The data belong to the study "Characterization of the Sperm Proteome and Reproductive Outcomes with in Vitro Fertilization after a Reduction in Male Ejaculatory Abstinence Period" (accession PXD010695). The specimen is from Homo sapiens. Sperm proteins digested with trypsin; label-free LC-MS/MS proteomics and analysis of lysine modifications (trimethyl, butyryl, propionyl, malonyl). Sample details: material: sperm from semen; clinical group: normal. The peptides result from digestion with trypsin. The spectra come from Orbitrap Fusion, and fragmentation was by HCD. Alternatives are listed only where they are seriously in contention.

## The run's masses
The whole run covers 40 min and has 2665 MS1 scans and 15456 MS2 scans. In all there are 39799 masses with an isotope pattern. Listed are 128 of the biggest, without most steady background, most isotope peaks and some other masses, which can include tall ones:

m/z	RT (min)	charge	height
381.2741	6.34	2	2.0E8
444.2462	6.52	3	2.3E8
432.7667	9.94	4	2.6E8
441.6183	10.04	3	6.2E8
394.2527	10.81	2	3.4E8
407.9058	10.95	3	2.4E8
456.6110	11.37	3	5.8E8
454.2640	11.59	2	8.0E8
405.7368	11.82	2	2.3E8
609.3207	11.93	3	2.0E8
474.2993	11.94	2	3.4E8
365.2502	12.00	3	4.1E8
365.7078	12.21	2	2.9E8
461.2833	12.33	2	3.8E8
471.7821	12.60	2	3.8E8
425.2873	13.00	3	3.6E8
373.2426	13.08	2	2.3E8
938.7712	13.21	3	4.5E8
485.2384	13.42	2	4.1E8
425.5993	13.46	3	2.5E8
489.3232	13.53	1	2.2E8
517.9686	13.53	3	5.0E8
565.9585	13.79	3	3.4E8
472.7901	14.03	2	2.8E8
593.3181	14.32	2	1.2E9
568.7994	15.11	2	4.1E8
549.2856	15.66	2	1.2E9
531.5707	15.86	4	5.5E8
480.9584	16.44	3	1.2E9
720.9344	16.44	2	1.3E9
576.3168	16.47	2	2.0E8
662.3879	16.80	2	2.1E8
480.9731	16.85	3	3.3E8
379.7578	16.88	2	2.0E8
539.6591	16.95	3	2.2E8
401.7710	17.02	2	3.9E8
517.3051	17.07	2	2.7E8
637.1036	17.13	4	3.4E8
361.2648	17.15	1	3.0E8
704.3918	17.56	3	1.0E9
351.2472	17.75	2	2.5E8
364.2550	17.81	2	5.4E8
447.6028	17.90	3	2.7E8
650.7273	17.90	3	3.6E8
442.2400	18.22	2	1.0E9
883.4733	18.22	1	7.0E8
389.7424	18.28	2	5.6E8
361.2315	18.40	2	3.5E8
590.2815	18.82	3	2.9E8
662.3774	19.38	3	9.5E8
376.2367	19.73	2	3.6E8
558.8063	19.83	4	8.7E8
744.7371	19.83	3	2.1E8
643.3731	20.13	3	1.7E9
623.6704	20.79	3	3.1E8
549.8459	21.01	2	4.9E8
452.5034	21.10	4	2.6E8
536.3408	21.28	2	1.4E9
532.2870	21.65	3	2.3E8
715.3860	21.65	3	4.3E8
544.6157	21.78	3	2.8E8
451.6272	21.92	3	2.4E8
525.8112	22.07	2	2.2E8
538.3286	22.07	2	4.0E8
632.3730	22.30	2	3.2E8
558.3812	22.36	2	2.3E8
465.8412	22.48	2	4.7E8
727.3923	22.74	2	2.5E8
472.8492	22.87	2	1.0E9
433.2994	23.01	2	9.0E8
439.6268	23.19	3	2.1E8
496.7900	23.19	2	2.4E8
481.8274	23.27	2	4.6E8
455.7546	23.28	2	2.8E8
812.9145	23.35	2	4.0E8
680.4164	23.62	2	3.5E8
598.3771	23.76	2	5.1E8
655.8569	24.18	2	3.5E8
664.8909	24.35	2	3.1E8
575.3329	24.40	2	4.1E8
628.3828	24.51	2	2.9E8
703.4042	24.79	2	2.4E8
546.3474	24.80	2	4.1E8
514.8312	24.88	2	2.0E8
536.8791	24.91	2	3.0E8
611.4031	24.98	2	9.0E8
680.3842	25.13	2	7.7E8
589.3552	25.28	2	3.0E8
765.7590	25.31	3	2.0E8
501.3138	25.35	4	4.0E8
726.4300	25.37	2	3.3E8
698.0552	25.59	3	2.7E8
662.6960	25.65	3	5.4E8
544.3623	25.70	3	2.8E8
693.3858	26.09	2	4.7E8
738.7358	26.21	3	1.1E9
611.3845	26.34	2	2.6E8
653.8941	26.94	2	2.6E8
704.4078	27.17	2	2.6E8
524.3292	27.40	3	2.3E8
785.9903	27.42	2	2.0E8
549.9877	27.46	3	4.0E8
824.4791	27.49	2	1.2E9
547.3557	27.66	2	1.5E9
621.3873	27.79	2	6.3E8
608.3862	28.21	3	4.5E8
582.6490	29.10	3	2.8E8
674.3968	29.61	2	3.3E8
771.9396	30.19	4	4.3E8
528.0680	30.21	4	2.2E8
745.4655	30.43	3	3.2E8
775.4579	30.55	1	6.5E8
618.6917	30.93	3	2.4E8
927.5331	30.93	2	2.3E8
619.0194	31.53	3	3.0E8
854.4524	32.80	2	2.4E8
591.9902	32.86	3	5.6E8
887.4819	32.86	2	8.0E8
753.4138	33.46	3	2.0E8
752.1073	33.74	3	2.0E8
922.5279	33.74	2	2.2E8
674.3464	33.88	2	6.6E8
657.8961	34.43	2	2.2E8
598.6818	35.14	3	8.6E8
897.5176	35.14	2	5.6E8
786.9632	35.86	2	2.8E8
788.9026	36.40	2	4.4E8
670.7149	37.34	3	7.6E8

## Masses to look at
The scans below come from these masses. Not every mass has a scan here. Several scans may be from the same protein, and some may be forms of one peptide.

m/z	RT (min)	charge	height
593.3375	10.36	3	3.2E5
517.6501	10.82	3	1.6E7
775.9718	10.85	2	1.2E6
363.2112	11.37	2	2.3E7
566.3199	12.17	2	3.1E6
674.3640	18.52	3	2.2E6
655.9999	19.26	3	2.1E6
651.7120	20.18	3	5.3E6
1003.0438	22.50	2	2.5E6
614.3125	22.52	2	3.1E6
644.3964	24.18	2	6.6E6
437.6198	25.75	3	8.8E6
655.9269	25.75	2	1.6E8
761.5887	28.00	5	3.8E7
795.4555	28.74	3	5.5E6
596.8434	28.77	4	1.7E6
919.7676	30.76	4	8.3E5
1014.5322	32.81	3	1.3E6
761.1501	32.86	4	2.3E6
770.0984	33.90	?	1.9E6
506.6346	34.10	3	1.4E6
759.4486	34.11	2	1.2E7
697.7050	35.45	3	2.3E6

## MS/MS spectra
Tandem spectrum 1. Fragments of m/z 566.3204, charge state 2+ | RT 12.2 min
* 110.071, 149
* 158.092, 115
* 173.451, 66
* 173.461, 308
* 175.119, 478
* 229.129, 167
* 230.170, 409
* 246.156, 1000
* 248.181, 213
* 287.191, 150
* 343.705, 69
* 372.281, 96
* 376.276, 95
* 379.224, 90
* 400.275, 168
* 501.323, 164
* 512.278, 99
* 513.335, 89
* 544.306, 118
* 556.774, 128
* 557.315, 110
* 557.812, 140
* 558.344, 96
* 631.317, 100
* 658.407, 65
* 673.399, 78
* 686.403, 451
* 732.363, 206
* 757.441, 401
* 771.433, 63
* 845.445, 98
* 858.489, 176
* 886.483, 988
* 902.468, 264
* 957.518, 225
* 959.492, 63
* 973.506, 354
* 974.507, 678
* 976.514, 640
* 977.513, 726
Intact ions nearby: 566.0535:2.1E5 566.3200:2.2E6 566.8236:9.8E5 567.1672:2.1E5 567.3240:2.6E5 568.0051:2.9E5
Proposed sequence: [TMT6plex]-GLTGQAEAR
Chance of being right: 99%
From: Ubiquitin thioesterase OTU1 (YOD1, Q5VVQ6)
What each peak is: y2+ 246.16, b7+ 886.48, y1+ 175.12, b5+ 686.40, tag ion 230.17, b6+ 757.44, b8+ 957.52, y7+ 732.36, a7+ 858.49, b2+ 400.28, y2-NH3+ 229.13, b3+ 501.32, b1+ 287.19, precursor-H2O++ isotope 557.81, y1-NH3+ 158.09, precursor-H2O++ 557.32, y6+ 631.32, y8+ 845.45, a2+ 372.28, b4+ 558.34, a5+ 658.41

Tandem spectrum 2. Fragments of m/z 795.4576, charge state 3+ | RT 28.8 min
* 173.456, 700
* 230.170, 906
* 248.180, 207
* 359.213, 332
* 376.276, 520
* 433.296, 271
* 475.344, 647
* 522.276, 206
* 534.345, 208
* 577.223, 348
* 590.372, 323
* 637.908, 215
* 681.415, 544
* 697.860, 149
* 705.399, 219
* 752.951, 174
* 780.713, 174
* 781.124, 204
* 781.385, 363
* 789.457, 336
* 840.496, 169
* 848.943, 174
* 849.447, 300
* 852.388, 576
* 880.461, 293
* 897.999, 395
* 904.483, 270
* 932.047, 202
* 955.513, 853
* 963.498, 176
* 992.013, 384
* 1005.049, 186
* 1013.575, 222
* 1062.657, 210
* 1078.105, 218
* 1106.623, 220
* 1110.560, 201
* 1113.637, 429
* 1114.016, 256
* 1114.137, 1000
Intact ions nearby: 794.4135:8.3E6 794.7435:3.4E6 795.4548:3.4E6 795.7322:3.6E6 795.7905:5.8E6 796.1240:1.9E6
Proposed sequence: [TMT6plex]-EYTSAVTELVK[TMT6plex]DDVK[TMT6plex]
Chance of being right: 99%
From: Dynein axonemal intermediate chain 7 (DNAI7, Q6TDU7)
What each peak is: tag ion 230.17, b13++ 955.51, y2+ 475.34, y1+ 376.28, b12++ 898.00, precursor-H2O+++ 789.46, b1+ 359.21, y3+ 590.37, b6+ 880.46, y14++ 1013.58, y4+ 705.40, y7++ 637.91, y5+ 1062.66, b2+ 522.28, y13++ 932.05, b8+ 1110.56, b14++ 1005.05, b7-H2O+ 963.50, y9++ 752.95

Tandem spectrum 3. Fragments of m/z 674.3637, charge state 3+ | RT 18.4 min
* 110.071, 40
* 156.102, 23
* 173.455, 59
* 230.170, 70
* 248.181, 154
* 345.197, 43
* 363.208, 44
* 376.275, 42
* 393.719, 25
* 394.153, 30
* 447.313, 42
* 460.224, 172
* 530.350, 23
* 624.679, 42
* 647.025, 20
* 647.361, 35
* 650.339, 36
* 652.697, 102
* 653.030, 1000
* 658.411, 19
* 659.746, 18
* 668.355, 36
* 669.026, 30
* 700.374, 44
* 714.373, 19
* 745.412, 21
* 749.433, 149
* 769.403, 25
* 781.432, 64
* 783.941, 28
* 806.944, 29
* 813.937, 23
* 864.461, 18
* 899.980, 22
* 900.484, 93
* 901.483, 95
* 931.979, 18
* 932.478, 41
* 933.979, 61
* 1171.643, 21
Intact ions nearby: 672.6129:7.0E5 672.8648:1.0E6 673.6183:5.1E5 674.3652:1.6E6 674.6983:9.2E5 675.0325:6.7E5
Proposed sequence: [TMT6plex]-DN[Deamidated]GIRPSSLEQM[Oxidation]AK[TMT6plex]
Chance of being right: 99%
From: Trifunctional enzyme subunit beta, mitochondrial (HADHB, P55084)
What each peak is: precursor-CH4SO+++ 653.03, b2+ 460.22, y12-CH4SO++ 749.43, tag ion 230.17, y12++ 781.43, b1+ 345.20, y1+ 376.28, y2+ 447.31, precursor-H2O+++ 668.36, b10++ 650.34, b5++ 393.72, b5-NH3+ 769.40, y3-CH4SO+ 530.35, y4-CH4SO+ 658.41, b11++ 714.37

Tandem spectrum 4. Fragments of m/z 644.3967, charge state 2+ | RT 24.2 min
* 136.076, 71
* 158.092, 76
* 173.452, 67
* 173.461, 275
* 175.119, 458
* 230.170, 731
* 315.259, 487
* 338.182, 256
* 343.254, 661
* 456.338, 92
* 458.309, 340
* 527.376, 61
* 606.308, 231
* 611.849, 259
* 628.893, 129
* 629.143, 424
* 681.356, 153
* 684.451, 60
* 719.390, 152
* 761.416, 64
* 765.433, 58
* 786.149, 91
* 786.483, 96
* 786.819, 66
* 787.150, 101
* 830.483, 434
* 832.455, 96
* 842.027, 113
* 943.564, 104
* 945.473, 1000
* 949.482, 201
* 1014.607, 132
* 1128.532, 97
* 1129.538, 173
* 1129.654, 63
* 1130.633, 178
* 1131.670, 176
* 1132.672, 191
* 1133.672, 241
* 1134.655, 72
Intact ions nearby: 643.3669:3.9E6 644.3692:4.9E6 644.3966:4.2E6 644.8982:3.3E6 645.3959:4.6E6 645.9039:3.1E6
Proposed sequence: [TMT6plex]-ILATSDIAVR
Chance of being right: 99%
From: Dynein axonemal intermediate chain 7 (DNAI7, Q6TDU7)
What each peak is: tag ion 230.17, b1+ 343.25, a1+ 315.26, y1+ 175.12, b6+ 830.48, y4+ 458.31, b8+ 1014.61, b7+ 943.56, y8+ 832.46, b2+ 456.34, y1-NH3+ 158.09, y7+ 761.42, b3+ 527.38
Likely interfering peptide: [TMT6plex]-NFDLTEYR [z=2] - y2+ 338.18, b3+ 606.31, y5+ 681.36, b4+ 719.39, b6+ 949.48

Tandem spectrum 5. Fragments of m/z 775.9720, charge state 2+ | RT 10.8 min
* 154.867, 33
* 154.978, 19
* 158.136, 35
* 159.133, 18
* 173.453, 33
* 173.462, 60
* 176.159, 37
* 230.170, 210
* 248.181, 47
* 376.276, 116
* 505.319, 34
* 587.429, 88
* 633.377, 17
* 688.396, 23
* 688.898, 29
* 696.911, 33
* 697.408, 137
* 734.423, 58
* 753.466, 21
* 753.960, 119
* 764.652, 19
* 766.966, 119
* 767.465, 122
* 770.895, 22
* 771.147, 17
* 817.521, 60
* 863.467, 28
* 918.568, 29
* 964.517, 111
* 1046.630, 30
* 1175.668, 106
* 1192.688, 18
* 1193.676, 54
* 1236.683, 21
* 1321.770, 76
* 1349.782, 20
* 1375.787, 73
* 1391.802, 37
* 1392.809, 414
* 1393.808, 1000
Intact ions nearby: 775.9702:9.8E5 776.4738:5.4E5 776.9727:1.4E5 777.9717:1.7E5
Proposed sequence: [TMT6plex]-K[TMT6plex]TETQEK[TMT6plex]
Chance of being right: 99%
From: Thymosin beta-4 (TMSB4X, P62328) (or a close relative)
What each peak is: tag ion 230.17, precursor-NH3++ 767.47, precursor-H2O++ 766.97, y1+ 376.28, y6+ 964.52, b6+ 1175.67, b1+ 587.43, b3+ 817.52, y4+ 734.42, y2+ 505.32, b5+ 1046.63, b4+ 918.57, y5+ 863.47, y3+ 633.38

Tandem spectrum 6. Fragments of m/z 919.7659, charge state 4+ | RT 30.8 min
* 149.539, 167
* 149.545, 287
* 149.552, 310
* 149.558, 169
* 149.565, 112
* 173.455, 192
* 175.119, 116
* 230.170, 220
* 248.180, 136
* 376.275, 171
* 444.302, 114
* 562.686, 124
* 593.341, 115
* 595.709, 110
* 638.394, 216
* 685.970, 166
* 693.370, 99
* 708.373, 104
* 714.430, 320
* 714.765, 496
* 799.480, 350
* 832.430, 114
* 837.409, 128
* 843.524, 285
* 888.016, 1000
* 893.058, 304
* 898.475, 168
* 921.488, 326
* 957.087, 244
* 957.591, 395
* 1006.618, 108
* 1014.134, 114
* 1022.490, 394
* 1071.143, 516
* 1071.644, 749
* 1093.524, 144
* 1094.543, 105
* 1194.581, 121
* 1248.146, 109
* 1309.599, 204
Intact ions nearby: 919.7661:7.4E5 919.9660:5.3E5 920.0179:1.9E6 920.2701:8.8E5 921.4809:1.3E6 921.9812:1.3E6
Proposed sequence: [TMT6plex]-K[TMT6plex]K[TMT6plex]VVLDGEEVQIDILDTAGQEDYAAIR
Chance of being right: 99%
From: Ras-related protein Ral-A (RALA, P11233) (or a close relative)
What each peak is: b13++ isotope 1071.64, b13++ 1071.14, b13+++ isotope 714.77, b11++ isotope 957.59, y9+ 1022.49, b13+++ 714.43, b10++ 893.06, b9++ 843.52, b11++ 957.09, tag ion 230.17, b11+++ 638.39, y12+ 1309.60, b6++ 685.97, y10+ 1093.52, y7+ 837.41, b9+++ 562.69, y11+ 1194.58, y1+ 175.12, y5+ 593.34, b10+++ 595.71, y6+ 708.37

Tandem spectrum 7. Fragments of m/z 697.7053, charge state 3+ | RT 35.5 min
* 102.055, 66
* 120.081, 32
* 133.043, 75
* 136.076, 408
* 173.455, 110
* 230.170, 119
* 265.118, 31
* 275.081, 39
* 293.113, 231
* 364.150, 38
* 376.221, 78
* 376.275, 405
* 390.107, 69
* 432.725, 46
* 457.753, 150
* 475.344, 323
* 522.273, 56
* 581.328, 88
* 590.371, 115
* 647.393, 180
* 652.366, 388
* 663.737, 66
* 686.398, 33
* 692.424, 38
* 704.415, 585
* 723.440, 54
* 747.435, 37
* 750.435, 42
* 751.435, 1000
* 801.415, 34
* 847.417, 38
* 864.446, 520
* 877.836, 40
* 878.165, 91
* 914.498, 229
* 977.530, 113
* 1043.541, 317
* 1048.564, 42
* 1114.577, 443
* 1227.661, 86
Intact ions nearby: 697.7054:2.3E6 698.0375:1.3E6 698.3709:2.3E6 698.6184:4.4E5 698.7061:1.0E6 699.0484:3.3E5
Proposed sequence: [TMT6plex]-GFFAVYEAIC[Carbamidomethyl]GGDVK[TMT6plex]
Chance of being right: 99%
From: Bone morphogenetic protein 1 (BMP1, P13497)
What each peak is: b5+ 751.44, y5+ 704.42, y6+ 864.45, b8+ 1114.58, imm(Y) 136.08, y1+ 376.28, b4+ 652.37, y2+ 475.34, b7+ 1043.54, int YE 293.11, b6+ 914.50, y4+ 647.39, tag ion 230.17, y3+ 590.37, y7+ 977.53, b3+ 581.33, b9+ 1227.66, imm(C(cam)) 133.04, int C[Carbamidomethyl]GGD 390.11, imm(E) 102.06, a5+ 723.44, y6++ 432.73, y8+ 1048.56, int C[Carbamidomethyl]GG 275.08, y6-NH3+ 847.42, int YEA 364.15, y5-H2O+ 686.40, imm(F) 120.08, int YE-CO 265.12

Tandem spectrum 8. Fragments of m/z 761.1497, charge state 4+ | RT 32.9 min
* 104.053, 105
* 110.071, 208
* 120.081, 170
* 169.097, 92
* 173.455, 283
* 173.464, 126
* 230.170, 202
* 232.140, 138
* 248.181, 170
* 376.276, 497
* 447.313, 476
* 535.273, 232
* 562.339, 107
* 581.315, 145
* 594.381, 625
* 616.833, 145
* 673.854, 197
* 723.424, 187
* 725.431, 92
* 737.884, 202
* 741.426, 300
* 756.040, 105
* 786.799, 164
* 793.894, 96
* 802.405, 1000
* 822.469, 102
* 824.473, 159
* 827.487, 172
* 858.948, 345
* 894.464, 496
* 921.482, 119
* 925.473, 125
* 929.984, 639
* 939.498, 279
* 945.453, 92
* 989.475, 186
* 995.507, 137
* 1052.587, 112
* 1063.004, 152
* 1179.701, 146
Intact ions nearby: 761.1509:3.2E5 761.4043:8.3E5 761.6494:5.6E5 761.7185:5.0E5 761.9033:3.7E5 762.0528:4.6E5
Proposed sequence: [TMT6plex]-ALEAAHGPGQANQEIAAMIDTEFAK[TMT6plex]
Chance of being right: 99%
From: TGF-beta-activated kinase 1 and MAP3K7-binding protein 1 (TAB1, Q15750)
What each peak is: b14++ 802.41, b17++ 929.98, y3+ 594.38, y1+ 376.28, b16++ 894.46, y2+ 447.31, b15++ 858.95, y6+ 939.50, imm(H) 110.07, tag ion 230.17, b13++ 737.88, b12++ 673.85, y4+ 723.42, imm(F) 120.08, y5+ 824.47, b11++ 616.83, b10++ 581.32, b18++ 995.51, y6-H2O+ 921.48, y7+ 1052.59, imm(M) 104.05, b6+ 822.47, b14-NH3++ 793.89

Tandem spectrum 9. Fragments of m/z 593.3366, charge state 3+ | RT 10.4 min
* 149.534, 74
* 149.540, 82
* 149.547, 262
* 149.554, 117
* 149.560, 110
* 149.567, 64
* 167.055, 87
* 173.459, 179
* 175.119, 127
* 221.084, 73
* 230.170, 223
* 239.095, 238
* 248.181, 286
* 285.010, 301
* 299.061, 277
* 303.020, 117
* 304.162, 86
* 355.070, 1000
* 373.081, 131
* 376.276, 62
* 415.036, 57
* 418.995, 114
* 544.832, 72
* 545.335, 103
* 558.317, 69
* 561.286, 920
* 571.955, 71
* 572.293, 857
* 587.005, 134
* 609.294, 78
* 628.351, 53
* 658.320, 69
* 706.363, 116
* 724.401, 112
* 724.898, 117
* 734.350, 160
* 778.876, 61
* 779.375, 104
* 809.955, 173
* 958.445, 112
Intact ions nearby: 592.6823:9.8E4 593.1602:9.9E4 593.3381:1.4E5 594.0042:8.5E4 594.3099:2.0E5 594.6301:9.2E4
Proposed sequence: [TMT6plex]-TPEAPAHSEK[TMT6plex]PR
Chance of being right: 90%
From: SPATS2-like protein (SPATS2L, Q9NUQ6)
What each peak is: tag ion 230.17, y1+ 175.12, y11++ isotope 724.90, y11++ 724.40, b4+ 628.35

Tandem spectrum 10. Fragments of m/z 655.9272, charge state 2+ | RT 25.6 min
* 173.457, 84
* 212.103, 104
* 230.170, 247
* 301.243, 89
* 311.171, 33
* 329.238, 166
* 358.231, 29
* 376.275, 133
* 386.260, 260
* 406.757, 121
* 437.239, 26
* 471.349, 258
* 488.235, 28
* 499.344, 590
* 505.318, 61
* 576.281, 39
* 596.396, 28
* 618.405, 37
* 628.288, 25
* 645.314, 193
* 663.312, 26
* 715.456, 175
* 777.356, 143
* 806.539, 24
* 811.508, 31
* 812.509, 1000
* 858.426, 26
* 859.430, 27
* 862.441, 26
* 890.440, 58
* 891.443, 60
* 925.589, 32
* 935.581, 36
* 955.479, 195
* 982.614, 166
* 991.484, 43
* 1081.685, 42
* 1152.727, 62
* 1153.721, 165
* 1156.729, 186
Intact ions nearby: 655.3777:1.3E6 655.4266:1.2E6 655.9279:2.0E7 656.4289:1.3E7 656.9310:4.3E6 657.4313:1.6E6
Proposed sequence: [TMT6plex]-VGLPPLEK[TMT6plex]
Chance of being right: 99%
From: Trifunctional enzyme subunit beta, mitochondrial (HADHB, P55084)
What each peak is: y5+ 812.51, b3+ 499.34, b2+ 386.26, a3+ 471.35, tag ion 230.17, y4+ 715.46, y7+ 982.61, b1+ 329.24, y1+ 376.28, y5++ 406.76, a1+ 301.24, y2+ 505.32, y3+ 618.41, b7+ 935.58, y6+ 925.59, y4++ 358.23, b4+ 596.40, int PPLE 437.24, b6+ 806.54

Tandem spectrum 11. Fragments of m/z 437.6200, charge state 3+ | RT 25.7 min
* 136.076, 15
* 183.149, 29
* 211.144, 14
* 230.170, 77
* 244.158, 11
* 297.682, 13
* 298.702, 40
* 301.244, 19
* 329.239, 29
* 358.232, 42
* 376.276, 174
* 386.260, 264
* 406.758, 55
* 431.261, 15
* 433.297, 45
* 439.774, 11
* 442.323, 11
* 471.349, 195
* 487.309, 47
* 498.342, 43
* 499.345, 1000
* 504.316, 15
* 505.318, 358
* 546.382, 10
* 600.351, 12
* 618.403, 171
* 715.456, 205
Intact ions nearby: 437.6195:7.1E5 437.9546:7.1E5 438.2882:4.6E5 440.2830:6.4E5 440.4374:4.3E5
The same neutral mass as scan 10, in a different charge state and at about the same time. Recurring here: that scan's b2+, b3+, y1+, y2+, y3+, y4+, y4++ and y5++.
Proposed sequence: [TMT6plex]-VGLPPLEK[TMT6plex]
Chance of being right: 99%
From: Trifunctional enzyme subunit beta, mitochondrial (HADHB, P55084)
What each peak is: b3+ 499.35, y2+ 505.32, b2+ 386.26, y4+ 715.46, a3+ 471.35, y1+ 376.28, y3+ 618.40, tag ion 230.17, y5++ 406.76, y2-H2O+ 487.31, y4++ 358.23, b1+ 329.24, int LP-CO 183.15, a1+ 301.24, int LP 211.14, y2-H2O++ 244.16

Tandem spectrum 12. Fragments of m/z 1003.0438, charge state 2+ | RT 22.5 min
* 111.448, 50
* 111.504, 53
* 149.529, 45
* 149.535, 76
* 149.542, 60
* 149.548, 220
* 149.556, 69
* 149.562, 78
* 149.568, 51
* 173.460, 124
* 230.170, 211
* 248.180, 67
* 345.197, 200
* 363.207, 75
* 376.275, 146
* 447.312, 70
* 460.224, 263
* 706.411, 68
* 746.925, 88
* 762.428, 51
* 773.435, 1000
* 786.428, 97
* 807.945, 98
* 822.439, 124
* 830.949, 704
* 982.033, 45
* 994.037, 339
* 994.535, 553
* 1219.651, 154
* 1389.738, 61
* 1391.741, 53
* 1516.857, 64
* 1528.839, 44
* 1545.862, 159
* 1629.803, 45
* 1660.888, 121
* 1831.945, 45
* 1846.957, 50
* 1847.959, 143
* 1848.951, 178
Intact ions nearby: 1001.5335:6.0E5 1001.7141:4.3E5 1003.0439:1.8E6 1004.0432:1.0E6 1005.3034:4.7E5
Relative to scan 3, this peptide measures about 16.00 Da lighter. Shared peaks include scan 3's b1+, b2+, y1+ and y2+. Moved by the same mass, divided by the ion's charge: that scan's y12++ to 773.44.
Proposed sequence: [TMT6plex]-DN[Deamidated]GIRPSSLEQMAK[TMT6plex]
Chance of being right: 75%
From: Trifunctional enzyme subunit beta, mitochondrial (HADHB, P55084), if the peptide is right
What each peak is: y12++ 773.44, y13++ 830.95, precursor-NH3++ 994.54, precursor-H2O++ 994.04, b2+ 460.22, tag ion 230.17, b1+ 345.20, y12+ 1545.86, y9+ 1219.65, y1+ 376.28, y13-NH3++ 822.44, y13+ 1660.89, b5+ 786.43, y2+ 447.31, y4+ 706.41, b13+ 1629.80, y12-NH3+ 1528.84

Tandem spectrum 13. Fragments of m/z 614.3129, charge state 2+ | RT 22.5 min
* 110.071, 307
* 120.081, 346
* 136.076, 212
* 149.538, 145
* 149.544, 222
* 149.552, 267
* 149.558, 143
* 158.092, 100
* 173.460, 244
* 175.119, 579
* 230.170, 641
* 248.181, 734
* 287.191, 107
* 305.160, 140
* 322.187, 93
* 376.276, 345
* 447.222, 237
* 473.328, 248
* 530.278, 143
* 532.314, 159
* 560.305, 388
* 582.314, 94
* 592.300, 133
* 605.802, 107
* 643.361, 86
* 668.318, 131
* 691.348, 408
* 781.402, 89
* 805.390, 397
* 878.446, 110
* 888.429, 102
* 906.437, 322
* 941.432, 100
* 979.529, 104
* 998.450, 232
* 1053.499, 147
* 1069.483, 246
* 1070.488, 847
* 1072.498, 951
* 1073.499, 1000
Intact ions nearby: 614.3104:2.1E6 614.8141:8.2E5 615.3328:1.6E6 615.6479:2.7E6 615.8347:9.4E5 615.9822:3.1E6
Proposed sequence: [TMT6plex]-GC[Carbamidomethyl]IMNTFR
Chance of being right: 99%
From: Disintegrin and metalloproteinase domain-containing protein 21 (ADAM21, Q9UKJ8)
What each peak is: tag ion 230.17, y1+ 175.12, b4+ 691.35, b5+ 805.39, b3+ 560.31, imm(F) 120.08, b6+ 906.44, b2+ 447.22, a3+ 532.31, b7+ 1053.50, y2-NH3+ 305.16, y5+ 668.32, a6+ 878.45, b1+ 287.19, precursor-NH3++ 605.80, b6-H2O+ 888.43, y7+ 941.43, y1-NH3+ 158.09, y2+ 322.19, y6+ 781.40

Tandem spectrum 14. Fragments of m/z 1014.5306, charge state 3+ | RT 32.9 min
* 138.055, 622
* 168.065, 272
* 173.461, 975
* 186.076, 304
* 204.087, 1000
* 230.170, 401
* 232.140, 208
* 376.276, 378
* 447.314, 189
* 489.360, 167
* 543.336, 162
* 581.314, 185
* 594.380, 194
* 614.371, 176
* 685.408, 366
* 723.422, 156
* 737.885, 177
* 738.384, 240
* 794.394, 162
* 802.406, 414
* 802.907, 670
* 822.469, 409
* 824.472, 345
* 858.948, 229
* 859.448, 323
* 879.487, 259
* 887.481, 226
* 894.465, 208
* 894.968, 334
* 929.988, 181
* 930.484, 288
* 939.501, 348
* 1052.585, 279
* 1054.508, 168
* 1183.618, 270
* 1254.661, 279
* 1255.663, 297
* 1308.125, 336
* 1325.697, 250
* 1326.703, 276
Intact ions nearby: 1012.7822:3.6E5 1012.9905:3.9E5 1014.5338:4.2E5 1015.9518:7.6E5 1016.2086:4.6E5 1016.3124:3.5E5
Same neutral mass as scan 8, in a different charge state and at about the same time. Shared peaks include that scan's b17++, y1+, y2+, y3+, y4+, y5+, y6+ and y7+.
Proposed sequence: [TMT6plex]-ALEAAHGPGQANQEIAAMIDTEFAK[TMT6plex]
Chance of being right: 99%
From: TGF-beta-activated kinase 1 and MAP3K7-binding protein 1 (TAB1, Q15750)
What each peak is: b14++ isotope 802.91, b14++ 802.41, b6+ 822.47, tag ion 230.17, y1+ 376.28, b5+ 685.41, y6+ 939.50, y5+ 824.47, b16++ isotope 894.97, b15++ isotope 859.45, y9+ isotope 1255.66, b17++ isotope 930.48, y7+ 1052.59, y9+ 1254.66, y10+ isotope 1326.70, y8+ 1183.62, b7+ 879.49, y10+ 1325.70, b13++ isotope 738.38, b15++ 858.95, b16++ 894.47, y3+ 594.38, y2+ 447.31, b10++ 581.31, b17++ 929.99, b13++ 737.89, b4+ 614.37, b3+ 543.34, y4+ 723.42

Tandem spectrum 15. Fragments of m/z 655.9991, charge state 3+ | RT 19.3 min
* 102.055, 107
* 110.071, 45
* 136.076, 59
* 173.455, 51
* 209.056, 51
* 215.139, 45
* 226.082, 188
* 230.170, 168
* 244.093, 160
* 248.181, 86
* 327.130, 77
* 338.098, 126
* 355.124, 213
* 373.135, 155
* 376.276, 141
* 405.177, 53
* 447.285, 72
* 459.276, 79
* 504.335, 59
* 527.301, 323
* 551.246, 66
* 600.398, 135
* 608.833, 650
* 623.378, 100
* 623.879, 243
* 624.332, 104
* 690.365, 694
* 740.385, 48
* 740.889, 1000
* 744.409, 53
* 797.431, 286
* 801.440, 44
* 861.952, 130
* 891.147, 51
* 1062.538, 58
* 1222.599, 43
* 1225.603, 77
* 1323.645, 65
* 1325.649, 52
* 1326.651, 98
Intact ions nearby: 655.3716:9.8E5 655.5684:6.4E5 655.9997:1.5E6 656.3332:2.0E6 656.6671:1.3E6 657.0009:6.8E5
Proposed sequence: ENELTYYC[Carbamidomethyl]C[Carbamidomethyl]K[TMT6plex]K[TMT6plex]
Chance of being right: 99%
From: CD59 glycoprotein (CD59, P13987)
What each peak is: y7++ 740.89, y6++ 690.37, y5++ 608.83, y4++ 527.30, y8++ 797.43, b3-H2O+ 355.12, b2-H2O+ 226.08, tag ion 230.17, b2+ 244.09, b3+ 373.14, y1+ 376.28, y9++ 861.95, a1+ 102.06, y3++ 447.29, imm(Y) 136.08, int LT 215.14

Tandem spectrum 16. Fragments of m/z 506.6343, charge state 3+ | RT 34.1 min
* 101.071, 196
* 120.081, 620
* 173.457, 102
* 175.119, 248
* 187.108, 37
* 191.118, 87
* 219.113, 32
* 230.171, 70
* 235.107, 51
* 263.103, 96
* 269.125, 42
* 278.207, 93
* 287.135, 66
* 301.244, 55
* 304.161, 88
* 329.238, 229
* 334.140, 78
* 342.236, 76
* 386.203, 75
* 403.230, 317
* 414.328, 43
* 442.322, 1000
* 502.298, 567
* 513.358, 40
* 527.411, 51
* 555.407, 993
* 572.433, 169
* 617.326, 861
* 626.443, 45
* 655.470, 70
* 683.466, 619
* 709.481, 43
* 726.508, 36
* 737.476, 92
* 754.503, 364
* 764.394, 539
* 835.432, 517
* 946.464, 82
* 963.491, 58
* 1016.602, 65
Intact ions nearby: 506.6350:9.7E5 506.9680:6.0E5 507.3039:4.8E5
Proposed sequence: [TMT6plex]-VLLQAFDVVER
Chance of being right: 99%
From: TGF-beta-activated kinase 1 and MAP3K7-binding protein 1 (TAB1, Q15750)
What each peak is: b2+ 442.32, b3+ 555.41, y5+ 617.33, imm(F) 120.08, b4+ 683.47, y4+ 502.30, y6+ 764.39, y7+ 835.43, b5+ 754.50, y3+ 403.23, y1+ 175.12, b1+ 329.24, imm(Q) 101.07, int FD 263.10, b5-NH3+ 737.48, y2+ 304.16, int AF-CO 191.12, y8-NH3+ 946.46, int AFD 334.14, y3-NH3+ 386.20, a4+ 655.47, tag ion 230.17, y2-NH3+ 287.14, b7+ 1016.60, y8+ 963.49, a1+ 301.24, a3+ 527.41, int FD-CO 235.11, a2+ 414.33, a5+ 726.51, int AF 219.11

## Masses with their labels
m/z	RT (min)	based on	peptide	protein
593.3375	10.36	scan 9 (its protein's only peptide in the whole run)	[TMT6plex]-TPEAPAHSEK[TMT6plex]PR	SPATS2L (rests on one peptide)
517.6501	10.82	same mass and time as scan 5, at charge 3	[TMT6plex]-K[TMT6plex]TETQEK[TMT6plex]	TMSB4X (or a close relative)
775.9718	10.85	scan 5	[TMT6plex]-K[TMT6plex]TETQEK[TMT6plex]	TMSB4X (or a close relative)
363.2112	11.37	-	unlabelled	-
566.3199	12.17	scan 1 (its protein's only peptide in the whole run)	[TMT6plex]-GLTGQAEAR	YOD1 (rests on one peptide)
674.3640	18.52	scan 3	[TMT6plex]-DN[Deamidated]GIRPSSLEQM[Oxidation]AK[TMT6plex]	HADHB
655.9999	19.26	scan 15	ENELTYYC[Carbamidomethyl]C[Carbamidomethyl]K[TMT6plex]K[TMT6plex]	CD59
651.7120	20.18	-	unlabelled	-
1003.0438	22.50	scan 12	[TMT6plex]-DN[Deamidated]GIRPSSLEQMAK[TMT6plex] (uncertain)	HADHB, if the peptide is right
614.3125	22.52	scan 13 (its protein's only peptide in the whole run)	[TMT6plex]-GC[Carbamidomethyl]IMNTFR	ADAM21 (rests on one peptide)
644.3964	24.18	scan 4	[TMT6plex]-ILATSDIAVR	DNAI7
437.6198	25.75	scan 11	[TMT6plex]-VGLPPLEK[TMT6plex]	HADHB
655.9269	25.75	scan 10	[TMT6plex]-VGLPPLEK[TMT6plex]	HADHB
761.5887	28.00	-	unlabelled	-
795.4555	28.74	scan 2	[TMT6plex]-EYTSAVTELVK[TMT6plex]DDVK[TMT6plex]	DNAI7
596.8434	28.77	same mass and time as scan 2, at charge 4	[TMT6plex]-EYTSAVTELVK[TMT6plex]DDVK[TMT6plex]	DNAI7
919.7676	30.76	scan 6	[TMT6plex]-K[TMT6plex]K[TMT6plex]VVLDGEEVQIDILDTAGQEDYAAIR	RALA (or a close relative)
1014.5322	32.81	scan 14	[TMT6plex]-ALEAAHGPGQANQEIAAMIDTEFAK[TMT6plex]	TAB1
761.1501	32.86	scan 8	[TMT6plex]-ALEAAHGPGQANQEIAAMIDTEFAK[TMT6plex]	TAB1
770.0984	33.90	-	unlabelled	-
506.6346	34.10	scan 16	[TMT6plex]-VLLQAFDVVER	TAB1
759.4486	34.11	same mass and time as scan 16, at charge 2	[TMT6plex]-VLLQAFDVVER	TAB1
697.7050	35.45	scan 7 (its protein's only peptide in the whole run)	[TMT6plex]-GFFAVYEAIC[Carbamidomethyl]GGDVK[TMT6plex]	BMP1 (rests on one peptide)

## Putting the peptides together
- Scans 2 and 4: 2 peptides of Dynein axonemal intermediate chain 7 (DNAI7, Q6TDU7). These scans cover residues 242-251 and 272-286 of its 716 residues.
- Scans 3, 10 and 11: 2 peptides of Trifunctional enzyme subunit beta, mitochondrial (HADHB, P55084). These scans cover residues 278-291 and 409-416 of its 474 residues. Scan 12 may belong here too.
- Scans 8, 14 and 16: 2 peptides of TGF-beta-activated kinase 1 and MAP3K7-binding protein 1 (TAB1, Q15750). These scans cover residues 105-115 and 295-319 of its 504 residues.